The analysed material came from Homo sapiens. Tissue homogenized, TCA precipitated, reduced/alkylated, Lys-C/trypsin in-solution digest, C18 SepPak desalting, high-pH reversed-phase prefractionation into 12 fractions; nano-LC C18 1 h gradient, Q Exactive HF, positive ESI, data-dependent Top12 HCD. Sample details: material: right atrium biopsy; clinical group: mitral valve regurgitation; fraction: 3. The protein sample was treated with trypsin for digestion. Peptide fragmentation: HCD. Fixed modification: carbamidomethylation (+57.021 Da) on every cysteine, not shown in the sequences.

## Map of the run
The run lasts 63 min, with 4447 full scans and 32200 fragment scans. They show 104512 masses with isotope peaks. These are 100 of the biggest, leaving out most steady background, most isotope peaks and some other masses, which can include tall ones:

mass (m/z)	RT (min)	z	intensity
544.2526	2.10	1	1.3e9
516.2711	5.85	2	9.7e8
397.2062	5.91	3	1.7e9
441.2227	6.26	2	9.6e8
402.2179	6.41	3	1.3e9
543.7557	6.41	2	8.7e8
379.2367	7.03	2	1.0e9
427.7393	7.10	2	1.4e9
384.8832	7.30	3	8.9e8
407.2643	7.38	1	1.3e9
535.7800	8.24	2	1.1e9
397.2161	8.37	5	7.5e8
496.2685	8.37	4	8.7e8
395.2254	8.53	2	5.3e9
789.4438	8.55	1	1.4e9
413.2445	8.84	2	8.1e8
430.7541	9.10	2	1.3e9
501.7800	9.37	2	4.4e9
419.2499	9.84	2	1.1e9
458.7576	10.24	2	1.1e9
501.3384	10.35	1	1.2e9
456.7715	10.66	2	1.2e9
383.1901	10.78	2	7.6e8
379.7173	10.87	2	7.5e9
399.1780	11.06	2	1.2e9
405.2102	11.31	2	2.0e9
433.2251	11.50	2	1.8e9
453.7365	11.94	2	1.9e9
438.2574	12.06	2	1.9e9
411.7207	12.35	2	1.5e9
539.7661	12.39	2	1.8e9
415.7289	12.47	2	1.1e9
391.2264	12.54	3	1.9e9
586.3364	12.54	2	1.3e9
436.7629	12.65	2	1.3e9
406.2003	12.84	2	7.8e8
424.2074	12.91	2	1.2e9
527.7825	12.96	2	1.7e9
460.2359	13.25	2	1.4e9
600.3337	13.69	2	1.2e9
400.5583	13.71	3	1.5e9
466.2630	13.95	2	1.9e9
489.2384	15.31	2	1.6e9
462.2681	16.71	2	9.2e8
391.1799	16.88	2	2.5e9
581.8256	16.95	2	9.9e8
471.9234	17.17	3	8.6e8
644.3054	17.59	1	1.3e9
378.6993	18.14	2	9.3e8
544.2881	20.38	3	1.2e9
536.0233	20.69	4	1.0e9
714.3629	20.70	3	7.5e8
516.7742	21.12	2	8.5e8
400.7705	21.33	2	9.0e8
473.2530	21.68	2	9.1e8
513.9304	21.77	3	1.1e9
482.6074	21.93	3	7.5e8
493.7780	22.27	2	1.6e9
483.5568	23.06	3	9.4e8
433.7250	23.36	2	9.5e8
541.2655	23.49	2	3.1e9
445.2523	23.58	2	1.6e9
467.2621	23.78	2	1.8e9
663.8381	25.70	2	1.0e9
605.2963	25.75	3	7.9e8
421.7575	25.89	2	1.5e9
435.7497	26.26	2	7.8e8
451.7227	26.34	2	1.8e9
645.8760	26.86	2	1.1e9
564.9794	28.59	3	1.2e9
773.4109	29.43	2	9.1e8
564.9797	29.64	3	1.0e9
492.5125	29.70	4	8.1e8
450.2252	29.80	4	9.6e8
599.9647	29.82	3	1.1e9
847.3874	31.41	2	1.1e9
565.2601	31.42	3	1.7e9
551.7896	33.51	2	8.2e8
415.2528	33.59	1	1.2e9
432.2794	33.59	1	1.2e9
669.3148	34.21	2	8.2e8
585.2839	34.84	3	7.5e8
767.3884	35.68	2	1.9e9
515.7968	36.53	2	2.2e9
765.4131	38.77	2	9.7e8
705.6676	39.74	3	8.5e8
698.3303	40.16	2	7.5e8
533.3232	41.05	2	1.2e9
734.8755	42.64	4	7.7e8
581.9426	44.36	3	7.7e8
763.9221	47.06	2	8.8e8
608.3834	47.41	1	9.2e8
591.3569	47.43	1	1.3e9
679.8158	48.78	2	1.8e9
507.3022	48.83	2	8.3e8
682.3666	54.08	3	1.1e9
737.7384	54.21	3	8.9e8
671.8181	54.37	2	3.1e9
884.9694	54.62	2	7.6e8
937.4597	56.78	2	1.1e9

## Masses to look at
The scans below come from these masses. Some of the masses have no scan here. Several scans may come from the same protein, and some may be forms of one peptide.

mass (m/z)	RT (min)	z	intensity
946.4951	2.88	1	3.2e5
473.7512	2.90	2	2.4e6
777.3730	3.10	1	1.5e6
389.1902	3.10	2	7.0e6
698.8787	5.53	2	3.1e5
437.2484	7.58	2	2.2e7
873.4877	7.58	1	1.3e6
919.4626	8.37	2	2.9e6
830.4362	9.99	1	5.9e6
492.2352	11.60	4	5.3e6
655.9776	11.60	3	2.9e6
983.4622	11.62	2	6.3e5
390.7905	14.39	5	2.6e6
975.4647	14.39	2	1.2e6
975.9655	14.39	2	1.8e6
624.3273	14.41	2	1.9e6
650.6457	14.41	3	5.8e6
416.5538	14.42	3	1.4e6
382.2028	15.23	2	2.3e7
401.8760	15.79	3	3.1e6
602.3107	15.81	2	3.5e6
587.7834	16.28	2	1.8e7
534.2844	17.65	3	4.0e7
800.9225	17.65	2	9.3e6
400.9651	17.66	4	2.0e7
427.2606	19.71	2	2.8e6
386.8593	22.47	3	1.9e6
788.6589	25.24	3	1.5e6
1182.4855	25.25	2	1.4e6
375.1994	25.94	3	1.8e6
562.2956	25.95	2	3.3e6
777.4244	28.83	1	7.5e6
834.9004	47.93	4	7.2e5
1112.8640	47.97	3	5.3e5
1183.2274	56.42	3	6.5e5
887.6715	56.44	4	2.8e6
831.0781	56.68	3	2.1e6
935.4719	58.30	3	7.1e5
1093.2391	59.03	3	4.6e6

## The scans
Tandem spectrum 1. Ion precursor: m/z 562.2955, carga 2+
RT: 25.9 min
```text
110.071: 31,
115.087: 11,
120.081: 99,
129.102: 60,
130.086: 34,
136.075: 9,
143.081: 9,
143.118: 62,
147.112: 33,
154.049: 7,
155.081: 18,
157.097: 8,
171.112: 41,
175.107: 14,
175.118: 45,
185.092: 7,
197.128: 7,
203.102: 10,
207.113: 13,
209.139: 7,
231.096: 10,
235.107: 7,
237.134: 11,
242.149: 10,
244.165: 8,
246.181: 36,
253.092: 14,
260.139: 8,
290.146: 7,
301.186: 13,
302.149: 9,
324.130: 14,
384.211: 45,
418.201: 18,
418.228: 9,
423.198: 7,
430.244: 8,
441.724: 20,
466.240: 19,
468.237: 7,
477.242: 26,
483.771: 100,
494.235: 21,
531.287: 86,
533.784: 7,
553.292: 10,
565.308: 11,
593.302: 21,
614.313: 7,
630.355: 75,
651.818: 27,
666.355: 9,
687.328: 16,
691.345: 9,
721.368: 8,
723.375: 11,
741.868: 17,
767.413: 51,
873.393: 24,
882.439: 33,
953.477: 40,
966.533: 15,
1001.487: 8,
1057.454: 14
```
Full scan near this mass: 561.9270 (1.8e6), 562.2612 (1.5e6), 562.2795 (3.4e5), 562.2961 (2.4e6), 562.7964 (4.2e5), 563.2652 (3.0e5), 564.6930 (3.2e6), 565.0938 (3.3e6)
Proposed peptides:
* GLADHVLQDR, probability 0.99
Peak identities:
| m/z | ion |
|---|---|
| 531.287 | y4 |
| 630.355 | y5 |
| 143.118 | a2 |
| 767.413 | y6 |
| 384.211 | y6++ |
| 175.118 | y1 |
| 171.112 | b2 |
| 953.477 | y8 |
| 882.439 | y7 |
| 110.071 | imm. H |
| 477.242 | y8++ |
| 494.235 | b5 |
| 593.302 | b6 |
| 441.724 | y7++ |
| 466.240 | a5 |
| 418.201 | y3 |
| 253.092 | internal DH |
| 324.130 | internal ADH |
| 565.308 | a6 |
| 237.134 | internal HV |
| 242.149 | b3 |
| 553.292 | parent-H2O++ |
| 423.198 | internal ADHV |
| 468.237 | y8-H2O++ |
| 533.784 | y9++ |
| 209.139 | internal HV-CO |
| 290.146 | y2 |

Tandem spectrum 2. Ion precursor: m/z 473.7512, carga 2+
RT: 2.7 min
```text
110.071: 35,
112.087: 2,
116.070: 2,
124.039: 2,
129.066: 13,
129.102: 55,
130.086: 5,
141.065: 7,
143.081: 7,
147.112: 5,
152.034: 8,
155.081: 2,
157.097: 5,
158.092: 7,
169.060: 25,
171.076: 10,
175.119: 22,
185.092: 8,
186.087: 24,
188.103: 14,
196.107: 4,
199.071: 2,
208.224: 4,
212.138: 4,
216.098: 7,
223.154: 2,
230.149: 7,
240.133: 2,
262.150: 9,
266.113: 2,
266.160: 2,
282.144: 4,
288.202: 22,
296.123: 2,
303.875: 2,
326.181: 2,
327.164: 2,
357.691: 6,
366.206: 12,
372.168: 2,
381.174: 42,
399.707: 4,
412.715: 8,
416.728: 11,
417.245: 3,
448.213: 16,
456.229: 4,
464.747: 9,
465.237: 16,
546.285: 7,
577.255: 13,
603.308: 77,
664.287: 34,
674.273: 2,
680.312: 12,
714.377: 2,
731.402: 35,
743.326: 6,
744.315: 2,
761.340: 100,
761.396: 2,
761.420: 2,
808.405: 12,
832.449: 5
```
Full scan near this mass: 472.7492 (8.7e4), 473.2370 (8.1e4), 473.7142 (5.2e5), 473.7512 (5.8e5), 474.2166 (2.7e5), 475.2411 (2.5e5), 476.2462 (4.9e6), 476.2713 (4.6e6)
Proposed peptides:
* NTKGEEIR, probability 0.99
Peak identities:
| m/z | ion |
|---|---|
| 603.308 | y5 |
| 731.402 | y6 |
| 175.119 | y1 |
| 288.202 | y2 |
| 465.237 | parent-NH3++ |
| 188.103 | a2 |
| 366.206 | y6++ |
| 416.728 | y7++ |
| 464.747 | parent-H2O++ |
| 546.285 | y4 |
| 216.098 | b2 |
| 158.092 | y1-NH3 |
| 357.691 | y6-NH3++ |
| 832.449 | y7 |
| 417.245 | y3 |
| 327.164 | b3-NH3 |
| 714.377 | y6-NH3 |
| 326.181 | b3-H2O |
| 112.087 | imm. R-NH3 |
| 199.071 | b2-NH3 |
Looks chimeric with: GQPSEGESR/2 at m/z 473.71, with b2 186.087, y2 262.150, y4 448.213, y5 577.255, y6 664.287, y7 761.340

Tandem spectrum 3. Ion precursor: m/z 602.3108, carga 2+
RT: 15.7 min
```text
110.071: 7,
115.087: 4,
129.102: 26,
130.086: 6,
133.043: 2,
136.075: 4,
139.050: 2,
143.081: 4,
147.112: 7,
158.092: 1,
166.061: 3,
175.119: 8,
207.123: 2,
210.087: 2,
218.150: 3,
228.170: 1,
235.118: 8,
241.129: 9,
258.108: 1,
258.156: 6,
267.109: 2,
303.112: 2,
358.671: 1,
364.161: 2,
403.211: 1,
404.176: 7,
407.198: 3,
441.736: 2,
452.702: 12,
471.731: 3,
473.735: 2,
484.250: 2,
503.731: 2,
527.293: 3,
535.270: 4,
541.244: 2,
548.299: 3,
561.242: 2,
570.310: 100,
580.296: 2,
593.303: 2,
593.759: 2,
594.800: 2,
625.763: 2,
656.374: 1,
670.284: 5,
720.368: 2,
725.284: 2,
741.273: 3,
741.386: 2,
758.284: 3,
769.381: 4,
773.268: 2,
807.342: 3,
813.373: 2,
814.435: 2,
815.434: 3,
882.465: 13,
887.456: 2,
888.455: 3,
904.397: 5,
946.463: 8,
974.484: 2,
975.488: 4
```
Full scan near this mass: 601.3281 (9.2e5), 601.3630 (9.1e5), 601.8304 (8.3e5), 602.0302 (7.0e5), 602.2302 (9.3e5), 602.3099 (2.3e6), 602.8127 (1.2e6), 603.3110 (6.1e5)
Proposed peptides:
* TRPEVGEM(+15.99)LR, probability 0.90
Peak identities:
| m/z | ion |
|---|---|
| 570.310 | parent-CH4SO++ |
| 882.465 | y8-CH4SO |
| 241.129 | b2-NH3 |
| 946.463 | y8 |
| 175.119 | y1 |
| 258.156 | b2 |
| 769.381 | b7 |
| 473.735 | y8++ |
| 593.303 | parent-H2O++ |
| 484.250 | b4 |
| 441.736 | y8-CH4SO++ |
| 720.368 | y6 |
| 741.386 | a7 |
| 158.092 | y1-NH3 |
| 656.374 | y6-CH4SO |

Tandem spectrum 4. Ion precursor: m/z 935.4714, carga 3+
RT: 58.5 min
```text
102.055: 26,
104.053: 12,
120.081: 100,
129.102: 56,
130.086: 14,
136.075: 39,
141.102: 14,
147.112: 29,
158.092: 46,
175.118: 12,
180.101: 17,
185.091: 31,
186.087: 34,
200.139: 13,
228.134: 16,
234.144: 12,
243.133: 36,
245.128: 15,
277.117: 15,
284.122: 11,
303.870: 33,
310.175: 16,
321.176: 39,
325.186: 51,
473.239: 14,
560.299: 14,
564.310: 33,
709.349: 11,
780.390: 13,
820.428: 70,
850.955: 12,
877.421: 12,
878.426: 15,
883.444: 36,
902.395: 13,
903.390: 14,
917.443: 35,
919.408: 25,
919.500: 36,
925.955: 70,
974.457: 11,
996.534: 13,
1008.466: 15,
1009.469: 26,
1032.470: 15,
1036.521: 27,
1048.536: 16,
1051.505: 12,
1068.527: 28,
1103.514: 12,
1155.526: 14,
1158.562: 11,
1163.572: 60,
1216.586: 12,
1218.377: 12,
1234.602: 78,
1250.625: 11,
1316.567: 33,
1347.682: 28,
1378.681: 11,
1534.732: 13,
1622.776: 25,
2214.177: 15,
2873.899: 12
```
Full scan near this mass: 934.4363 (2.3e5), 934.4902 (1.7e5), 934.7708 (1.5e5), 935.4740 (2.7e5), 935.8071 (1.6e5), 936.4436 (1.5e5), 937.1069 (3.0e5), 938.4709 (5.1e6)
Proposed peptides:
* NAPSPAATSSIAISGMIADEVQQRFEL selected as M+1, probability 0.90
Peak identities:
| m/z | ion |
|---|---|
| 120.081 | imm. F |
| 1234.602 | y10 |
| 820.428 | y6 |
| 1163.572 | y9 |
| 158.092 | a2 |
| 243.133 | y2-H2O |
| 919.500 | y7 |
| 186.087 | b2 |
| 564.310 | y4 |
| 1347.682 | y11 |
| 1068.527 | b12 |
| 102.055 | imm. E |
| 1622.776 | y14 |
| 1048.536 | y8 |
| 104.053 | imm. M |
| 1216.586 | y10-H2O |
| 1051.505 | b12-NH3 |
| 1250.625 | b14-H2O |

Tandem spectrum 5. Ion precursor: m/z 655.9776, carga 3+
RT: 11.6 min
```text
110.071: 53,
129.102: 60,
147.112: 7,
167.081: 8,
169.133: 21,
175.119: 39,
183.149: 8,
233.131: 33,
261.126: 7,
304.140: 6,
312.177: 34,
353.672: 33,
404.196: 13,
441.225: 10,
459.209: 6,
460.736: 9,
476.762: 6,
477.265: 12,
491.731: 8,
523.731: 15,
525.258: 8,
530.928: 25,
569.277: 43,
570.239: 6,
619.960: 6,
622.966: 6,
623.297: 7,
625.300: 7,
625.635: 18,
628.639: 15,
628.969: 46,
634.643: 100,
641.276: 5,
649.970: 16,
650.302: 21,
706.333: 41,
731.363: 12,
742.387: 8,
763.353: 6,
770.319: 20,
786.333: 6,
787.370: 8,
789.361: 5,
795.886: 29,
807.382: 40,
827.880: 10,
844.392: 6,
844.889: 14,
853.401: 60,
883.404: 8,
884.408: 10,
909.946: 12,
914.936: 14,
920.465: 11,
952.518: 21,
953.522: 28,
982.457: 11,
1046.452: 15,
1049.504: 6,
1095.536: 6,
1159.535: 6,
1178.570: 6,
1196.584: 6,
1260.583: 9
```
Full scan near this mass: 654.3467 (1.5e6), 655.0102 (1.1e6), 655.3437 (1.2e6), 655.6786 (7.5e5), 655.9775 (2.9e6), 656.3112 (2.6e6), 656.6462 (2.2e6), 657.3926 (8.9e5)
Proposed peptides:
* M(+15.99)IDERQQELTHQEHR, probability 0.99
Peak identities:
| m/z | ion |
|---|---|
| 634.643 | parent-CH4SO+++ |
| 853.401 | y13++ |
| 110.071 | imm. H |
| 569.277 | y4 |
| 706.333 | y5 |
| 807.382 | y6 |
| 175.119 | y1 |
| 312.177 | y2 |
| 353.672 | y5++ |
| 233.131 | a2 |
| 795.886 | y12++ |
| 530.928 | y12+++ |
| 650.302 | parent-NH3+++ |
| 649.970 | parent-H2O+++ |
| 1046.452 | b8 |
| 523.731 | b8++ |
| 844.889 | y13-NH3++ |
| 404.196 | y6++ |
| 731.363 | y11++ |
| 909.946 | y14++ |
| 982.457 | b8-CH4SO |
| 920.465 | y7 |
| 827.880 | b13++ |
| 441.225 | y3 |
| 460.736 | y7++ |
| 1260.583 | b10 |
| 787.370 | y12-NH3++ |
| 525.258 | y8++ |
| 261.126 | b2 |
| 763.353 | b12++ |
| 459.209 | b7++ |
| 1095.536 | b9-CH4SO |
| 1196.584 | b10-CH4SO |
| 1159.535 | b9 |
| 1049.504 | y8 |
| 844.392 | y13-H2O++ |
| 789.361 | b6 |

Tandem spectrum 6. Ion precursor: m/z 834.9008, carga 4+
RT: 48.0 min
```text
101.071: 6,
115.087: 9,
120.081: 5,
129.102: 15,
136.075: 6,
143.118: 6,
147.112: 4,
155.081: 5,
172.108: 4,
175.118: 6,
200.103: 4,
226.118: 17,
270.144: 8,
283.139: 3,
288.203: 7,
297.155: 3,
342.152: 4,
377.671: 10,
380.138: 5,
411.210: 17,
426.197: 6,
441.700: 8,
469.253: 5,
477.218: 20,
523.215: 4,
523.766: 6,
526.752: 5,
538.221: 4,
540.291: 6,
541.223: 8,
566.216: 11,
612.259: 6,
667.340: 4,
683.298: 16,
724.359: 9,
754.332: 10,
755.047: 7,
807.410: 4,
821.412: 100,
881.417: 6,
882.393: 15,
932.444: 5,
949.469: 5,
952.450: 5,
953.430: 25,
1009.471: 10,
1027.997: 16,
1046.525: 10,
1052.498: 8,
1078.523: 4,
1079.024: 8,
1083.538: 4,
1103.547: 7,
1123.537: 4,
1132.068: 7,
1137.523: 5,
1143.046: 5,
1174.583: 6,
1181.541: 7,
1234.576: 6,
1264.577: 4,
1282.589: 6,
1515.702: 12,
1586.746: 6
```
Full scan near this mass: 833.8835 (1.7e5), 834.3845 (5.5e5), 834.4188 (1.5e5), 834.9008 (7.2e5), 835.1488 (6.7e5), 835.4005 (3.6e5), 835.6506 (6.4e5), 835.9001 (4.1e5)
Proposed peptides:
* PGAAEDAAAQAVETPGWKAPEDAGPQPGSYEIR, probability 0.99
Peak identities:
| m/z | ion |
|---|---|
| 821.412 | y7 |
| 953.430 | b11 |
| 226.118 | b3 |
| 411.210 | y7++ |
| 1027.997 | y19++ |
| 683.298 | b8 |
| 882.393 | b10 |
| 1515.702 | y14 |
| 754.332 | b9 |
| 1046.525 | y9 |
| 724.359 | y6 |
| 1052.498 | b12 |
| 1079.024 | y20++ 13C |
| 541.223 | b6 |
| 1103.547 | y10 |
| 288.203 | y2 |
| 1181.541 | b13 |
| 1174.583 | y11 |
| 101.071 | imm. Q |
| 136.075 | imm. Y |
| 612.259 | b7 |
| 1282.589 | b14 |
| 523.766 | y9++ |
| 175.118 | y1 |
| 426.197 | b5 |
| 540.291 | internal PGWKA |
| 1586.746 | y15 |
| 932.444 | y8-NH3 |
| 155.081 | b2 |
| 469.253 | internal PGWK |
| 1143.046 | y21++ |
| 949.469 | y8 |
| 1137.523 | b24-NH3++ |
| 1078.523 | y20++ |
| 200.103 | internal AQ |
| 1264.577 | b14-H2O |
| 523.215 | b6-H2O |
| 667.340 | y5 |
| 172.108 | internal AQ-CO |
| 297.155 | b4 |
| 283.139 | internal GPQ |

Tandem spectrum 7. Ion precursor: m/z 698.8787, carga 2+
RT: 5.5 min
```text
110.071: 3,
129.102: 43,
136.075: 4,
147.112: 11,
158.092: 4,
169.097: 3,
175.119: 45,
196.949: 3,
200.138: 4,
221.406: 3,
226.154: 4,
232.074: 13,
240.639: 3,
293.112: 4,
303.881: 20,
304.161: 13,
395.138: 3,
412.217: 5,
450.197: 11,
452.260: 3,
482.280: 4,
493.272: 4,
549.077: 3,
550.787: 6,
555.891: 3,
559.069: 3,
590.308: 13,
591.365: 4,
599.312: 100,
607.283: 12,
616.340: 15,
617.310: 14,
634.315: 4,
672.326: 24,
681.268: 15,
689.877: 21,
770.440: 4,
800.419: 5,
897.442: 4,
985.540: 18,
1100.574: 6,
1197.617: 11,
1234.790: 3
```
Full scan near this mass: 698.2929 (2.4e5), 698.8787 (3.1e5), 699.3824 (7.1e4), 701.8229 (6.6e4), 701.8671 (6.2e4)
Proposed peptides:
* AKPN(+0.98)GKKPAAEER, probability 0.99
Peak identities:
| m/z | ion |
|---|---|
| 599.312 | y11++ |
| 175.119 | y1 |
| 672.326 | y6 |
| 689.877 | parent-H2O++ |
| 985.540 | y9 |
| 304.161 | y2 |
| 590.308 | y11-H2O++ |
| 1197.617 | y11 |
| 1100.574 | y10 |
| 550.787 | y10++ |
| 800.419 | y7 |
| 412.217 | b4 |
| 158.092 | y1-NH3 |
| 493.272 | y9++ |
| 226.154 | internal KP |
| 200.138 | b2 |
| 169.097 | internal PA |

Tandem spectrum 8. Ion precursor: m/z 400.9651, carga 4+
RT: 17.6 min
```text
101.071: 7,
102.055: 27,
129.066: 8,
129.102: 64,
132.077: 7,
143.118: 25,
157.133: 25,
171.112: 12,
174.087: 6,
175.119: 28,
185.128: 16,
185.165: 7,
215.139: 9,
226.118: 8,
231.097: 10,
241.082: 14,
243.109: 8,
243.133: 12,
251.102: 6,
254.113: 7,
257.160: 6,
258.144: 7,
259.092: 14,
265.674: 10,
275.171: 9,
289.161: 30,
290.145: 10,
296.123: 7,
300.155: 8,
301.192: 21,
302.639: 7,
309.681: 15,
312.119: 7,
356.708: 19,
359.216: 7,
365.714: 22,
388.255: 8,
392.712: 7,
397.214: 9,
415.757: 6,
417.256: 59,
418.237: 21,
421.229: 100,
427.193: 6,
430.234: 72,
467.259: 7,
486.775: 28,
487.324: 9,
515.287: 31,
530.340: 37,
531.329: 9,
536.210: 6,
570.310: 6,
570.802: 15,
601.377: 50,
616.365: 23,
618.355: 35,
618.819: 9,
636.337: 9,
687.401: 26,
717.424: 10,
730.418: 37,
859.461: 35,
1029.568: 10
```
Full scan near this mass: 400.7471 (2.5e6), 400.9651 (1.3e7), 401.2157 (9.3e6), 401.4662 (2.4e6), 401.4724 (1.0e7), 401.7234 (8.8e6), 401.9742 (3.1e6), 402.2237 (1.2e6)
Proposed peptides:
* NSKNQGIEEALKNR, probability 0.99
Peak identities:
| m/z | ion |
|---|---|
| 421.229 | y7-H2O++ |
| 430.234 | y7++ |
| 417.256 | y3 |
| 601.377 | y5 |
| 530.340 | y4 |
| 730.418 | y6 |
| 859.461 | y7 |
| 515.287 | y9++ |
| 289.161 | y2 |
| 486.775 | y8++ |
| 175.119 | y1 |
| 102.055 | imm. E |
| 157.133 | internal AL-CO |
| 143.118 | internal GI-CO |
| 365.714 | y6++ |
| 301.192 | y5++ |
| 356.708 | y6-H2O++ |
| 185.128 | internal AL |
| 570.802 | y10-NH3++ |
| 241.082 | internal EE-H2O |
| 259.092 | internal EE |
| 171.112 | internal GI |
| 243.133 | internal IE |
| 1029.568 | y9 |
| 265.674 | y4++ |
| 231.097 | internal EE-CO |
| 215.139 | internal IE-CO |
| 636.337 | y11++ |
| 300.155 | internal GIE |
| 243.109 | internal NQ |
| 467.259 | y12+++ |
| 101.071 | imm. Q |
| 570.310 | y10-H2O++ |
| 427.193 | b4-NH3 |
| 257.160 | y4-NH3++ |
| 174.087 | a2 |

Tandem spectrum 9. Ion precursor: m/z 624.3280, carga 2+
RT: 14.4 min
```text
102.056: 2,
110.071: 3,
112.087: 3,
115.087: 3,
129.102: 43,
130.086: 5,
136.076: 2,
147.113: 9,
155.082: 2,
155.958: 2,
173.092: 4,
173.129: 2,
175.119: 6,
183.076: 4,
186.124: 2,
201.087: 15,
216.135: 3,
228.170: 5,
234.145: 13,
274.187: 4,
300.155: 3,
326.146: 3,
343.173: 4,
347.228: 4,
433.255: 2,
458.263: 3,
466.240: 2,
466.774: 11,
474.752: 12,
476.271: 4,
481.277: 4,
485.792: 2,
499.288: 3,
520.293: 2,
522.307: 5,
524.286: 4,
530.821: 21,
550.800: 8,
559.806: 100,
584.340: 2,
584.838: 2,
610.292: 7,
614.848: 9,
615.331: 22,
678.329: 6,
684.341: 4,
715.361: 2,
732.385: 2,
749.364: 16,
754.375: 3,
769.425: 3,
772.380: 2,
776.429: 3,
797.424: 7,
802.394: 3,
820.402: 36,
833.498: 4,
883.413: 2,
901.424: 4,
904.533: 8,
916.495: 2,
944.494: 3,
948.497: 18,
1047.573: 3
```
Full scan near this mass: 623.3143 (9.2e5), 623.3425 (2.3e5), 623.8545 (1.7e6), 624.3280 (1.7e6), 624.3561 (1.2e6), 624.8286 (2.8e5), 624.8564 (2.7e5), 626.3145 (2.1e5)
Proposed peptides:
* EAVKAASDELSK, probability 0.99
Peak identities:
| m/z | ion |
|---|---|
| 559.806 | y11++ |
| 129.102 | y1-H2O |
| 820.402 | y8 |
| 948.497 | y9 |
| 749.364 | y7 |
| 201.087 | b2 |
| 234.145 | y2 |
| 474.752 | y9++ |
| 147.113 | y1 |
| 550.800 | y11-H2O++ |
| 678.329 | y6 |
| 130.086 | y1-NH3 |
| 228.170 | internal VK |
| 524.286 | y10++ |
| 173.092 | a2 |
| 476.271 | y4 |
| 481.277 | b5-H2O |
| 347.228 | y3 |
| 901.424 | b9 |
| 183.076 | b2-H2O |
| 499.288 | b5 |
| 1047.573 | y10 |
| 458.263 | y4-H2O |
| 754.375 | b8-H2O |
| 802.394 | y8-H2O |
| 300.155 | b3 |
| 216.135 | y2-H2O |
| 883.413 | b9-H2O |
| 102.056 | a1 |
| 772.380 | b8 |
| 466.240 | y9-NH3++ |

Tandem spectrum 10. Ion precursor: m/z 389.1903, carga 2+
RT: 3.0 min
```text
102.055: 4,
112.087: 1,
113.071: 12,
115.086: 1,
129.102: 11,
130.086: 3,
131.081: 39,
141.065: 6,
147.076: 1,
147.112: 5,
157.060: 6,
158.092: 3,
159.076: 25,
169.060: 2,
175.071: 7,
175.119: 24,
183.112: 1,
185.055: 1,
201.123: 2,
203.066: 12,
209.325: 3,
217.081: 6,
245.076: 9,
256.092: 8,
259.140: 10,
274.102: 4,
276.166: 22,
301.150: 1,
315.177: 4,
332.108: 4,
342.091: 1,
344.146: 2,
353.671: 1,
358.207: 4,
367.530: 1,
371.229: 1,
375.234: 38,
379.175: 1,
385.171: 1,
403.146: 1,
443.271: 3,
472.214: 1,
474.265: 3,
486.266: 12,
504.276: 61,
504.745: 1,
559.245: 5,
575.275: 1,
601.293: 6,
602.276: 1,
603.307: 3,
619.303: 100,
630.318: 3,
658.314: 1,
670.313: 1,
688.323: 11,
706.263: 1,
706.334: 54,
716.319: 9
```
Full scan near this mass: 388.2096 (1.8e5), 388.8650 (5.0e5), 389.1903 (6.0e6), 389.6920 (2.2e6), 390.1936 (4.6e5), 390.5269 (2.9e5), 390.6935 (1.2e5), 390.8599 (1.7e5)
Proposed peptides:
* ASDEVTR, probability 0.99
Peak identities:
| m/z | ion |
|---|---|
| 619.303 | y5 |
| 504.276 | y4 |
| 706.334 | y6 |
| 131.081 | a2 |
| 375.234 | y3 |
| 159.076 | b2 |
| 175.119 | y1 |
| 276.166 | y2 |
| 486.266 | y4-H2O |
| 203.066 | internal SD |
| 688.323 | y6-H2O |
| 259.140 | y2-NH3 |
| 245.076 | internal DE |
| 256.092 | b3-H2O |
| 175.071 | internal SD-CO |
| 141.065 | b2-H2O |
| 217.081 | internal DE-CO |
| 601.293 | y5-H2O |
| 332.108 | internal SDE |
| 102.055 | imm. E |
| 358.207 | y3-NH3 |
| 274.102 | b3 |
| 158.092 | y1-NH3 |
| 201.123 | internal VT |
| 344.146 | internal DEV |
| 185.055 | internal SD-H2O |
| 112.087 | imm. R-NH3 |
| 602.276 | y5-NH3 |
| 403.146 | b4 |
| 301.150 | y5-H2O++ |
| 353.671 | y6++ |
| 183.112 | internal VT-H2O |

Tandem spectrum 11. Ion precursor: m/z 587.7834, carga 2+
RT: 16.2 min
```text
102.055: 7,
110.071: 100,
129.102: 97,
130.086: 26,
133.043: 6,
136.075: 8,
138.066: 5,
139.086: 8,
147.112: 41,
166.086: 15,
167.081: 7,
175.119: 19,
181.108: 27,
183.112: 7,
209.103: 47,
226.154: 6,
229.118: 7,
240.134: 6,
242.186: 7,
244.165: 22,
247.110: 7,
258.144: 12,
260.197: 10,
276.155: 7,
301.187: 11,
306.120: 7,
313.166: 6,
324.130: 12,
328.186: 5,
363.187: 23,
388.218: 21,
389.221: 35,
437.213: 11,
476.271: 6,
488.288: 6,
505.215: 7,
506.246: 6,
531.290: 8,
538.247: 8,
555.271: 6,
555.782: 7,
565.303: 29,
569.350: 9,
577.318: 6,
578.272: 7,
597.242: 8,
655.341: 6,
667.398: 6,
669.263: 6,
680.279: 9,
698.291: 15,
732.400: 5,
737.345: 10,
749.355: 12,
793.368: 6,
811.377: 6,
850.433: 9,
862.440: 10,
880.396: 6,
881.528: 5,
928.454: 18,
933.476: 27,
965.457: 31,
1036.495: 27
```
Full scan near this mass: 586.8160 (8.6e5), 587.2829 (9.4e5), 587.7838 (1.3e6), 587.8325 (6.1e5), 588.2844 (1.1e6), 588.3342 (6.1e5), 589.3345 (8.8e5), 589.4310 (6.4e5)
Proposed peptides:
* VM(+15.99)CIEHEIK, probability 0.99
Peak identities:
| m/z | ion |
|---|---|
| 110.071 | imm. H |
| 129.102 | y1-H2O |
| 147.112 | y1 |
| 130.086 | y1-NH3 |
| 928.454 | y7 |
| 260.197 | y2 |
| 538.247 | y8++ |
| 247.110 | b2 |
| 102.055 | imm. E |
| 183.112 | b2-CH4SO |
| 555.782 | parent-CH4SO++ |
| 242.186 | y2-H2O |
| 506.246 | y8-CH4SO++ |
| 133.043 | imm. C(cam) |
| 655.341 | y5 |

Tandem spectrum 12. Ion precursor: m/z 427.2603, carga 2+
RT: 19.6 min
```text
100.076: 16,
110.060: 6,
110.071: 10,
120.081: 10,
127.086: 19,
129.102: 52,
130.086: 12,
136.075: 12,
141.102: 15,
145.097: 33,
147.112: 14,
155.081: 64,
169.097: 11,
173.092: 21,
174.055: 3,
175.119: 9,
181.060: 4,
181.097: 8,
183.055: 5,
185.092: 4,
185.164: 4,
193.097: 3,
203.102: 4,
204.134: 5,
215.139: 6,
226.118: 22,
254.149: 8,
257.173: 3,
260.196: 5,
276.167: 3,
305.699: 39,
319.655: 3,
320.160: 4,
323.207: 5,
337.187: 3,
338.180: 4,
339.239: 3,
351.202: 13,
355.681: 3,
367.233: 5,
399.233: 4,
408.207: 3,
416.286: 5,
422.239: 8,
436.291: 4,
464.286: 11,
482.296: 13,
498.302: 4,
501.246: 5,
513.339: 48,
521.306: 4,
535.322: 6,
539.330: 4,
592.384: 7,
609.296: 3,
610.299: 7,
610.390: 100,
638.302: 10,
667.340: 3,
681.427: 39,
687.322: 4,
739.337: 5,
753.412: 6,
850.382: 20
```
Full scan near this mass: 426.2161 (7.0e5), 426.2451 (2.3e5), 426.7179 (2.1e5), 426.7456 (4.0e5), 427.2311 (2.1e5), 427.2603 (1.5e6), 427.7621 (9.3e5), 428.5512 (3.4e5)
Proposed peptides:
* ATAPPGVLK, probability 0.99
Peak identities:
| m/z | ion |
|---|---|
| 610.390 | y6 |
| 155.081 | b2-H2O |
| 129.102 | y1-H2O |
| 513.339 | y5 |
| 681.427 | y7 |
| 305.699 | y6++ |
| 145.097 | a2 |
| 226.118 | b3-H2O |
| 173.092 | b2 |
| 141.102 | internal AP-CO |
| 147.112 | y1 |
| 351.202 | internal PPGV |
| 130.086 | y1-NH3 |
| 169.097 | internal AP |
| 464.286 | internal PPGVL |
| 254.149 | internal PGV |
| 367.233 | internal PGVL |
| 260.196 | y2 |
| 416.286 | y4 |
| 257.173 | y5++ |

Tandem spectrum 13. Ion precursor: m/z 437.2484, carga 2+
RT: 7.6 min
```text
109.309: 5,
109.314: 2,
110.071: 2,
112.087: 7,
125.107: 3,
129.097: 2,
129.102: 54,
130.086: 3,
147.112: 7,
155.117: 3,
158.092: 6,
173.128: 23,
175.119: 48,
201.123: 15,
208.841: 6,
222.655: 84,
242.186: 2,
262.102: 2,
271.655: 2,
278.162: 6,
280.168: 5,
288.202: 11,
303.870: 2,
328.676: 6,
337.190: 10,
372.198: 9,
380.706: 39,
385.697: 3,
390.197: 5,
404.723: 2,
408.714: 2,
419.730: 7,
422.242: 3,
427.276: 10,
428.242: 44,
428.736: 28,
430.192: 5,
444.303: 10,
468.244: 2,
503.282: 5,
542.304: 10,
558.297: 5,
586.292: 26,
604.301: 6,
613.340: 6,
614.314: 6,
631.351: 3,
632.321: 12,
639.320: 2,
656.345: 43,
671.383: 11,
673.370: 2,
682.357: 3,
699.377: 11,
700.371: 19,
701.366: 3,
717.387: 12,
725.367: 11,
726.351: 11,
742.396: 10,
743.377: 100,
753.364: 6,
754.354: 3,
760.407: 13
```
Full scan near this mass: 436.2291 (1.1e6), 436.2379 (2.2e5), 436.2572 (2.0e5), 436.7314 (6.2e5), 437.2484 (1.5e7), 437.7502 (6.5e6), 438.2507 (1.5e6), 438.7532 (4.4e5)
Proposed peptides:
* LSNDRIR, probability 0.99
Peak identities:
| m/z | ion |
|---|---|
| 743.377 | y6-NH3 |
| 175.119 | y1 |
| 428.242 | parent-H2O++ |
| 656.345 | y5-NH3 |
| 380.706 | y6++ |
| 428.736 | parent-NH3++ |
| 586.292 | b5 |
| 173.128 | a2 |
| 201.123 | b2 |
| 760.407 | y6 |
| 699.377 | b6 |
| 288.202 | y2 |
| 671.383 | a6 |
| 444.303 | y3 |
| 337.190 | y5++ |
| 542.304 | y4-NH3 |
| 742.396 | y6-H2O |
| 427.276 | y3-NH3 |
| 112.087 | imm. R-NH3 |
| 328.676 | y5-NH3++ |
| 158.092 | y1-NH3 |
| 430.192 | b4 |
| 280.168 | y4++ |
| 558.297 | a5 |
| 682.357 | b6-NH3 |
| 673.370 | y5 |
| 271.655 | y4-NH3++ |

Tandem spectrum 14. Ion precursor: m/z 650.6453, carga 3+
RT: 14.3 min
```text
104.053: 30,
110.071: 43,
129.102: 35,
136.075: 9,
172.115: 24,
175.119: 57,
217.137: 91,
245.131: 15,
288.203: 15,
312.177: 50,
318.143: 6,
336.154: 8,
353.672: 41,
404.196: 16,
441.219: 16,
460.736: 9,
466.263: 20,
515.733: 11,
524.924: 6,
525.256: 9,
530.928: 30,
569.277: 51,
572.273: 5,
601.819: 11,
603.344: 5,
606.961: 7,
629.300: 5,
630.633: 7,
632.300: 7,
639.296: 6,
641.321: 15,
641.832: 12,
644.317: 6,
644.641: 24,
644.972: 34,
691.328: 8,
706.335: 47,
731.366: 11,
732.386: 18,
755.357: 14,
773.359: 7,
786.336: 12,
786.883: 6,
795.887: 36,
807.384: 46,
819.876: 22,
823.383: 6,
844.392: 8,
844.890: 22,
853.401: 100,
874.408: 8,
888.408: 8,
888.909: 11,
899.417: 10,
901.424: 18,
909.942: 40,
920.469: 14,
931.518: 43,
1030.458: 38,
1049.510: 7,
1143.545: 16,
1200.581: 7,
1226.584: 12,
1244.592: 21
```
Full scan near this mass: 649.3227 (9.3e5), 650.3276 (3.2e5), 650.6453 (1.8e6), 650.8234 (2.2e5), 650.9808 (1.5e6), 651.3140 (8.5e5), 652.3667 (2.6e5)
Compared with scan 5, the neutral mass is about 16.00 Da lighter. Shared peaks include that scan's y7++, y8, y8++, y11++, y12++, y12+++, y13++ and y14++. Shifted by that mass, divided by the ion's charge: scan 5's b2 to 245.131, b6 to 773.359, b8 to 1030.458, b8++ to 515.733, b9 to 1143.545.
Proposed peptides:
* MIDERQQELTHQEHR, probability 0.99
Peak identities:
| m/z | ion |
|---|---|
| 853.401 | y13++ |
| 217.137 | a2 |
| 175.119 | y1 |
| 569.277 | y4 |
| 312.177 | y2 |
| 706.335 | y5 |
| 807.384 | y6 |
| 110.071 | imm. H |
| 353.672 | y5++ |
| 909.942 | y14++ |
| 1030.458 | b8 |
| 795.887 | y12++ |
| 644.972 | parent-NH3+++ |
| 530.928 | y12+++ |
| 104.053 | imm. M |
| 644.641 | parent-H2O+++ |
| 819.876 | b13++ |
| 844.890 | y13-NH3++ |
| 1244.592 | b10 |
| 901.424 | b7 |
| 404.196 | y6++ |
| 1143.545 | b9 |
| 441.219 | y3 |
| 245.131 | b2 |
| 920.469 | y7 |
| 755.357 | b12++ |
| 1226.584 | b10-H2O |
| 515.733 | b8++ |
| 731.366 | y11++ |
| 888.909 | b14++ 13C |
| 460.736 | y7++ |
| 525.256 | y8++ |
| 888.408 | b14++ |
| 691.328 | b11++ |
| 844.392 | y13-H2O++ |
| 1049.510 | y8 |
| 606.961 | y14+++ |
| 773.359 | b6 |
| 644.317 | y10-H2O++ |
| 786.883 | y12-H2O++ |
| 572.273 | b9++ |

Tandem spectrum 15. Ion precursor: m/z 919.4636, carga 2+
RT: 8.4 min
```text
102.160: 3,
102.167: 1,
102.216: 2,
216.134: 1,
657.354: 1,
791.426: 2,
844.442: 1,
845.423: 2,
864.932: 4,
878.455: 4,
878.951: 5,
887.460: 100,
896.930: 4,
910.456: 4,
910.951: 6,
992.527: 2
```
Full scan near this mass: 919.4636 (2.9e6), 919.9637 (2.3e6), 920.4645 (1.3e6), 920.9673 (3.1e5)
Proposed peptides:
* ALSKQEM(+15.99)ASASSSQR(+28.03)GR, probability 0.30
Peak identities:
| m/z | ion |
|---|---|
| 887.460 | parent-CH4SO++ |
| 910.951 | parent-NH3++ |
| 910.456 | parent-H2O++ |
| 657.354 | b6 |

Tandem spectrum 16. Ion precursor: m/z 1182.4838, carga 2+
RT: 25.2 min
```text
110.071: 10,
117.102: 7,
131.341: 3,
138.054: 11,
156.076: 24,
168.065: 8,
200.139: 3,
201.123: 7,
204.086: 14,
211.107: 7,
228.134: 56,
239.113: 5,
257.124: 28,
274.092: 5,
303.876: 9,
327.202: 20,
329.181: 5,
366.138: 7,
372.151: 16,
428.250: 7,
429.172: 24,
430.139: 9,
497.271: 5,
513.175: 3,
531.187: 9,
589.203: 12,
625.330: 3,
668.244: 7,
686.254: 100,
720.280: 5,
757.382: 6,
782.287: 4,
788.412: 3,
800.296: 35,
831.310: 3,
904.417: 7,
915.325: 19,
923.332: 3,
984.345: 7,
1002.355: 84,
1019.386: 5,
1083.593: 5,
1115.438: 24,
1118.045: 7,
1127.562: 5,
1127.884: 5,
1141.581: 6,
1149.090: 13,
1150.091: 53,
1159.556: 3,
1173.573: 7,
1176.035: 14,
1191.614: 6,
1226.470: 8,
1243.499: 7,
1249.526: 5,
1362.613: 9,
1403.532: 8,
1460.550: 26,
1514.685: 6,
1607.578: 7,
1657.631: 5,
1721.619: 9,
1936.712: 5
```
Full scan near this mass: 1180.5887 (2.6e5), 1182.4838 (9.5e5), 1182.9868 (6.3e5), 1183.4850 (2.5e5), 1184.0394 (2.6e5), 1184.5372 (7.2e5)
Proposed peptides:
* VQVTSQNM(+15.99)GCQISDNPCGN(+0.98)TH, probability 0.99
Peak identities:
| m/z | ion |
|---|---|
| 686.254 | y6 |
| 1002.355 | y9 |
| 228.134 | b2 |
| 800.296 | y7 |
| 257.124 | y2 |
| 1460.550 | y13 |
| 1115.438 | y10 |
| 156.076 | y1 |
| 429.172 | y4 |
| 327.202 | b3 |
| 915.325 | y8 |
| 372.151 | y3 |
| 589.203 | y5 |
| 110.071 | imm. H |
| 1362.613 | b12 |
| 430.139 | internal PCGN(+0.98) |
| 531.187 | internal PCGN(+0.98)T |
| 1721.619 | y15 |
| 1226.470 | y11-NH3 |
| 1403.532 | y12 |
| 211.107 | b2-NH3 |
| 984.345 | y9-H2O |
| 668.244 | y6-H2O |
| 428.250 | b4 |
| 1243.499 | y11 |
| 904.417 | b8 |
| 201.123 | internal VT |
| 1607.578 | y14 |
| 757.382 | b7 |
| 1249.526 | b11 |
| 1936.712 | y17 |
| 1019.386 | y18++ |
| 239.113 | y2-H2O |
| 1657.631 | y15-CH4SO |
| 497.271 | b5-H2O |
| 329.181 | internal QVT |
| 782.287 | y7-H2O |
| 625.330 | b6-H2O |
| 200.139 | a2 |

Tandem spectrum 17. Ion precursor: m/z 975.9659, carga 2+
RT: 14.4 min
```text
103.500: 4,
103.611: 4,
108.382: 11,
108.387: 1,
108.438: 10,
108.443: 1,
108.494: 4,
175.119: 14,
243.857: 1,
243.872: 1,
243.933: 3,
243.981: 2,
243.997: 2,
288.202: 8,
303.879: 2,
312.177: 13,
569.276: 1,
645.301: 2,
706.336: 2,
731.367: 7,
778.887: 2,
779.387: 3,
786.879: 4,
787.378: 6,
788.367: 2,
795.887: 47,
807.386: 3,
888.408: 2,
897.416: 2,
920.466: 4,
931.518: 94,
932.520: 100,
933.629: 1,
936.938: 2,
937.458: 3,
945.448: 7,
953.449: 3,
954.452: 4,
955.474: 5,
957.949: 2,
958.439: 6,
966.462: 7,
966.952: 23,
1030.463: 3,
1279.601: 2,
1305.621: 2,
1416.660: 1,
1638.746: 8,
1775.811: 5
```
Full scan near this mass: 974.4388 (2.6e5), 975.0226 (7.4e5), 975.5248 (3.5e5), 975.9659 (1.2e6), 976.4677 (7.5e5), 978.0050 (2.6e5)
Proposed peptides:
* MIDERQQELTHQEHR selected as M+1, probability 0.99
Peak identities:
| m/z | ion |
|---|---|
| 795.887 | y12++ |
| 966.952 | parent-NH3++ |
| 175.119 | y1 |
| 312.177 | y2 |
| 1638.746 | b13 |
| 731.367 | y11++ |
| 966.462 | parent-H2O++ |
| 787.378 | y12-NH3++ |
| 1775.811 | b14 |
| 786.879 | y12-H2O++ |
| 920.466 | y7 |
| 1030.463 | b8 |
| 807.386 | y6 |
| 1305.621 | y10 |
| 888.408 | b14++ |
| 645.301 | b5 |
| 706.336 | y5 |
| 569.276 | y4 |

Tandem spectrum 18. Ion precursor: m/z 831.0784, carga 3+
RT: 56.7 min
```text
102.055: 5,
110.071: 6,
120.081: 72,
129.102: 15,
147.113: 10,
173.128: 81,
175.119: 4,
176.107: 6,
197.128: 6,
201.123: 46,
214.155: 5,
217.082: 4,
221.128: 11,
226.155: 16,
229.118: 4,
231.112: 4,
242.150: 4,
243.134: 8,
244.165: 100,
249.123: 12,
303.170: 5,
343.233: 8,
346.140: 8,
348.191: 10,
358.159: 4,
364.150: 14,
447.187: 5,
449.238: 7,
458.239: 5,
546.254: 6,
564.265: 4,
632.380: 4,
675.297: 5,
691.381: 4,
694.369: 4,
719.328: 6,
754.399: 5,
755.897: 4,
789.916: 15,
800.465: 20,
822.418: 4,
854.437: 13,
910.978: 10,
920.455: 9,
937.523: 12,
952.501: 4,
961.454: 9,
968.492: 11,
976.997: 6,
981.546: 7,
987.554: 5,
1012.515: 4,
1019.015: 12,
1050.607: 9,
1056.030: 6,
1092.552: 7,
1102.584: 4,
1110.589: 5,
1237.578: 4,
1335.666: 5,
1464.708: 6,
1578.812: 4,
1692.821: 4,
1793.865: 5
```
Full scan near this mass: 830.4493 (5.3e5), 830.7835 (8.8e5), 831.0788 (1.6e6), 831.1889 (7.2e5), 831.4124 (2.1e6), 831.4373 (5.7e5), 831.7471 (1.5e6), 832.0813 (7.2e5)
Proposed peptides: unidentified

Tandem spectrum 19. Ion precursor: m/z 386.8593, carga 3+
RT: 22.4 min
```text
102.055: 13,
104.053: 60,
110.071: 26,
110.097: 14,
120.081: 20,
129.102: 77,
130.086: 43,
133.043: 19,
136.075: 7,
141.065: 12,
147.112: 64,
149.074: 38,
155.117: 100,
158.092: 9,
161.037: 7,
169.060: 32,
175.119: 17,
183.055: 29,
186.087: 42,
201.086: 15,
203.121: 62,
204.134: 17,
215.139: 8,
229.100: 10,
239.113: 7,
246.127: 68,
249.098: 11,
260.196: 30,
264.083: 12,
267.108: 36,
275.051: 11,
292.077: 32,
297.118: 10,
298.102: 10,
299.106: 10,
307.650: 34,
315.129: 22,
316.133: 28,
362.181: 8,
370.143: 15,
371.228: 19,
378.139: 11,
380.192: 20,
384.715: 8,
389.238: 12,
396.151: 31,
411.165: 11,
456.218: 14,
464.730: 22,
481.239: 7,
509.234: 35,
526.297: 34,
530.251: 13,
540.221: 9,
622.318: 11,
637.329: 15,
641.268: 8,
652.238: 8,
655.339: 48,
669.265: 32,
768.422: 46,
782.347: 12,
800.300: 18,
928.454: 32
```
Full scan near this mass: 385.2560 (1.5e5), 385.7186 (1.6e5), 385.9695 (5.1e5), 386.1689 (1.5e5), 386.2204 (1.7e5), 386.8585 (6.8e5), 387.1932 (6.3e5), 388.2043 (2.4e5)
Against scan 11, this peptide measures about 16.00 Da lighter. The peaks in common include that scan's y1, y2, y5 and y7. Shifted by that mass, divided by the ion's charge: that scan's y8++ to 530.251.
Proposed peptides:
* VMCIEHEIK, probability 0.99
Peak identities:
| m/z | ion |
|---|---|
| 129.102 | y1-H2O |
| 147.112 | y1 |
| 203.121 | a2 |
| 104.053 | imm. M |
| 655.339 | y5 |
| 768.422 | y6 |
| 130.086 | y1-NH3 |
| 509.234 | internal IEHE |
| 526.297 | y4 |
| 928.454 | y7 |
| 396.151 | internal EHE |
| 260.196 | y2 |
| 110.071 | imm. H |
| 464.730 | y7++ |
| 380.192 | internal IEH |
| 133.043 | imm. C(cam) |
| 371.228 | y3-H2O |
| 637.329 | y5-H2O |
| 456.218 | y7-NH3++ |
| 530.251 | y8++ |
| 102.055 | imm. E |
| 389.238 | y3 |
| 378.139 | internal EHE-H2O |
| 540.221 | internal CIEH |
| 362.181 | internal IEH-H2O |
| 384.715 | y6++ |

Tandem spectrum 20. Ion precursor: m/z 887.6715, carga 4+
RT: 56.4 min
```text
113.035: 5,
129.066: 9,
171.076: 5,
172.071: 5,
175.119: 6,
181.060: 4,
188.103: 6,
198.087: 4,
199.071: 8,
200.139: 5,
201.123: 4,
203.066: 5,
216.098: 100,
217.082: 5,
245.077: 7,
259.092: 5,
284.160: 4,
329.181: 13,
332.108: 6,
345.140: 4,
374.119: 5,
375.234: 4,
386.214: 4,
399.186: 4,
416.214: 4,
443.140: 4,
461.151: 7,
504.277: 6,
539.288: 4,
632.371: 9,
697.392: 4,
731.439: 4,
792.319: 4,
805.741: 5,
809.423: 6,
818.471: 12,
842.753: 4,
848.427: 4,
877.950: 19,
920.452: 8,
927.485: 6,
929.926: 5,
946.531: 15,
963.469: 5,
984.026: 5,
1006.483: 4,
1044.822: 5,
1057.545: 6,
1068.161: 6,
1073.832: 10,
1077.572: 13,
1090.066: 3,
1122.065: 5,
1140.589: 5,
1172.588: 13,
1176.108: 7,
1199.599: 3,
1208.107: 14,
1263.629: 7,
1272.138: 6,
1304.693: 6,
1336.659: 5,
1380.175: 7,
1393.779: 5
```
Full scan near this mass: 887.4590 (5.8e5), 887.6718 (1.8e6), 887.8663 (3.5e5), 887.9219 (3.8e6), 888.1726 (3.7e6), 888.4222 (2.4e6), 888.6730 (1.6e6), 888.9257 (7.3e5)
Proposed peptides:
* TNISDEESEQATEM(+15.99)LVHNAQNLMQSVKETVR, probability 0.99
Peak identities:
| m/z | ion |
|---|---|
| 216.098 | b2 |
| 877.950 | y15++ |
| 946.531 | y8 |
| 1208.107 | y21++ |
| 1077.572 | y9 |
| 1172.588 | y20++ |
| 329.181 | b3 |
| 818.471 | y7 |
| 1073.832 | y28+++ |
| 632.371 | y5 |
| 920.452 | y24+++ |
| 199.071 | b2-NH3 |
| 461.151 | internal SDEE |
| 1263.629 | y22-NH3++ |
| 1380.175 | y24++ |
| 245.077 | internal DE |
| 1176.108 | y21-CH4SO++ |
| 175.119 | y1 |
| 809.423 | y14++ |
| 927.485 | y16++ |
| 332.108 | internal SDE |
| 188.103 | a2 |
| 1272.138 | y22++ |
| 1057.545 | y18++ |
| 1304.693 | y11 |
| 504.277 | y4 |
| 203.066 | internal SD |
| 1140.589 | y20-CH4SO++ |
| 984.026 | y17++ |
| 217.082 | internal ES |
| 805.741 | y21+++ |
| 1122.065 | y19++ |
| 1044.822 | y27+++ |
| 1336.659 | y23++ |
| 259.092 | internal EE |
| 963.469 | y25+++ |
| 374.119 | internal DEE |
| 399.186 | b4-NH3 |
| 416.214 | b4 |
| 731.439 | y6 |
| 1006.483 | y26+++ |
| 375.234 | y3 |
| 201.123 | internal IS |
| 539.288 | y9++ |
| 848.427 | y22+++ |
| 198.087 | b2-H2O |
| 345.140 | internal SEQ |
| 1199.599 | y21-NH3++ |
| 1090.066 | y19-CH4SO++ |

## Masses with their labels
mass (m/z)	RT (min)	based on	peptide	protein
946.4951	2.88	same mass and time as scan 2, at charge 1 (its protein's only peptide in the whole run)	NTKGEEIR	L2HGDH (rests on one peptide)
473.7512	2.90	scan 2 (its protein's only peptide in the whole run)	NTKGEEIR	L2HGDH (rests on one peptide)
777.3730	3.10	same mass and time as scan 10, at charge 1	ASDEVTR	VCL
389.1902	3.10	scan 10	ASDEVTR	VCL
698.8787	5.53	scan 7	AKPN(+0.98)GKKPAAEER	MOB2
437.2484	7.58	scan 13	LSNDRIR	AGT
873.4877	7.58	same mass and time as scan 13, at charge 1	LSNDRIR	AGT
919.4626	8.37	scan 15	ALSKQEM(+15.99)ASASSSQR(+28.03)GR (only a guess)	HNRNPA1 (or a close relative), if the peptide is right
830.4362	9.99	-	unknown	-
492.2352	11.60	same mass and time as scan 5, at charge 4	M(+15.99)IDERQQELTHQEHR	VCL
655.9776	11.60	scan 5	M(+15.99)IDERQQELTHQEHR	VCL
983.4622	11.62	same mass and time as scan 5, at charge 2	M(+15.99)IDERQQELTHQEHR	VCL
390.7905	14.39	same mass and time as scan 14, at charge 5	MIDERQQELTHQEHR	VCL
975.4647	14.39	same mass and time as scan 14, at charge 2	MIDERQQELTHQEHR	VCL
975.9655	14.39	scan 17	MIDERQQELTHQEHR selected as M+1	VCL
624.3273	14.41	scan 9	EAVKAASDELSK	VCL
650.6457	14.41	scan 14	MIDERQQELTHQEHR	VCL
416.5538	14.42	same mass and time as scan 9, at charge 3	EAVKAASDELSK	VCL
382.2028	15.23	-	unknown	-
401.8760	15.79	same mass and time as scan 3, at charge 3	TRPEVGEM(+15.99)LR	RIC8A
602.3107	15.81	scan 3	TRPEVGEM(+15.99)LR	RIC8A
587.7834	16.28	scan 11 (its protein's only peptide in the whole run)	VM(+15.99)CIEHEIK	STAT1 (rests on one peptide)
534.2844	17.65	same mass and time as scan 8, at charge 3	NSKNQGIEEALKNR	VCL
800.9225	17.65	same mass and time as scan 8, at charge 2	NSKNQGIEEALKNR	VCL
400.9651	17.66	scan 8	NSKNQGIEEALKNR	VCL
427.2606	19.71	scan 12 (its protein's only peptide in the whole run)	ATAPPGVLK	RASIP1 (rests on one peptide)
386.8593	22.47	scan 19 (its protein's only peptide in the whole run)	VMCIEHEIK	STAT1 (rests on one peptide)
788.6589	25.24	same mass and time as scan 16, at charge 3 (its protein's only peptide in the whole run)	VQVTSQNM(+15.99)GCQISDNPCGN(+0.98)TH	SGCB (rests on one peptide)
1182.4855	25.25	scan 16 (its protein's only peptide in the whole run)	VQVTSQNM(+15.99)GCQISDNPCGN(+0.98)TH	SGCB (rests on one peptide)
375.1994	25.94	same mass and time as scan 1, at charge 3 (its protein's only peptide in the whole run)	GLADHVLQDR	LRRC14B (rests on one peptide)
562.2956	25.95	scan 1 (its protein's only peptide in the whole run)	GLADHVLQDR	LRRC14B (rests on one peptide)
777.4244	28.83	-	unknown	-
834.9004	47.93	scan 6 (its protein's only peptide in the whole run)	PGAAEDAAAQAVETPGWKAPEDAGPQPGSYEIR	HEBP2 (rests on one peptide)
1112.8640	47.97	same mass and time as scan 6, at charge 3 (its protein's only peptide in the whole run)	PGAAEDAAAQAVETPGWKAPEDAGPQPGSYEIR	HEBP2 (rests on one peptide)
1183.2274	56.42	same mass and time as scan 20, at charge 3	TNISDEESEQATEM(+15.99)LVHNAQNLMQSVKETVR	VCL
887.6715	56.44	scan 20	TNISDEESEQATEM(+15.99)LVHNAQNLMQSVKETVR	VCL
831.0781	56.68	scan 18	unknown	-
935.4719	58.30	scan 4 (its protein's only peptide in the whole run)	NAPSPAATSSIAISGMIADEVQQRFEL selected as M+1	L2HGDH (rests on one peptide)
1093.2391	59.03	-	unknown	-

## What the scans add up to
- Scans 2 and 4: 2 peptides of L-2-hydroxyglutarate dehydrogenase, mitochondrial (L2HGDH, Q9H9P8). These scans cover residues 244-251 and 437-463 of its 463 residues.
- Scans 5, 8, 9, 10, 14, 17 and 20: 5 peptides of Vinculin (VCL, P18206). These scans cover residues 174-188, 217-230, 781-792, 1025-1031 and 1077-1107 of its 1134 residues.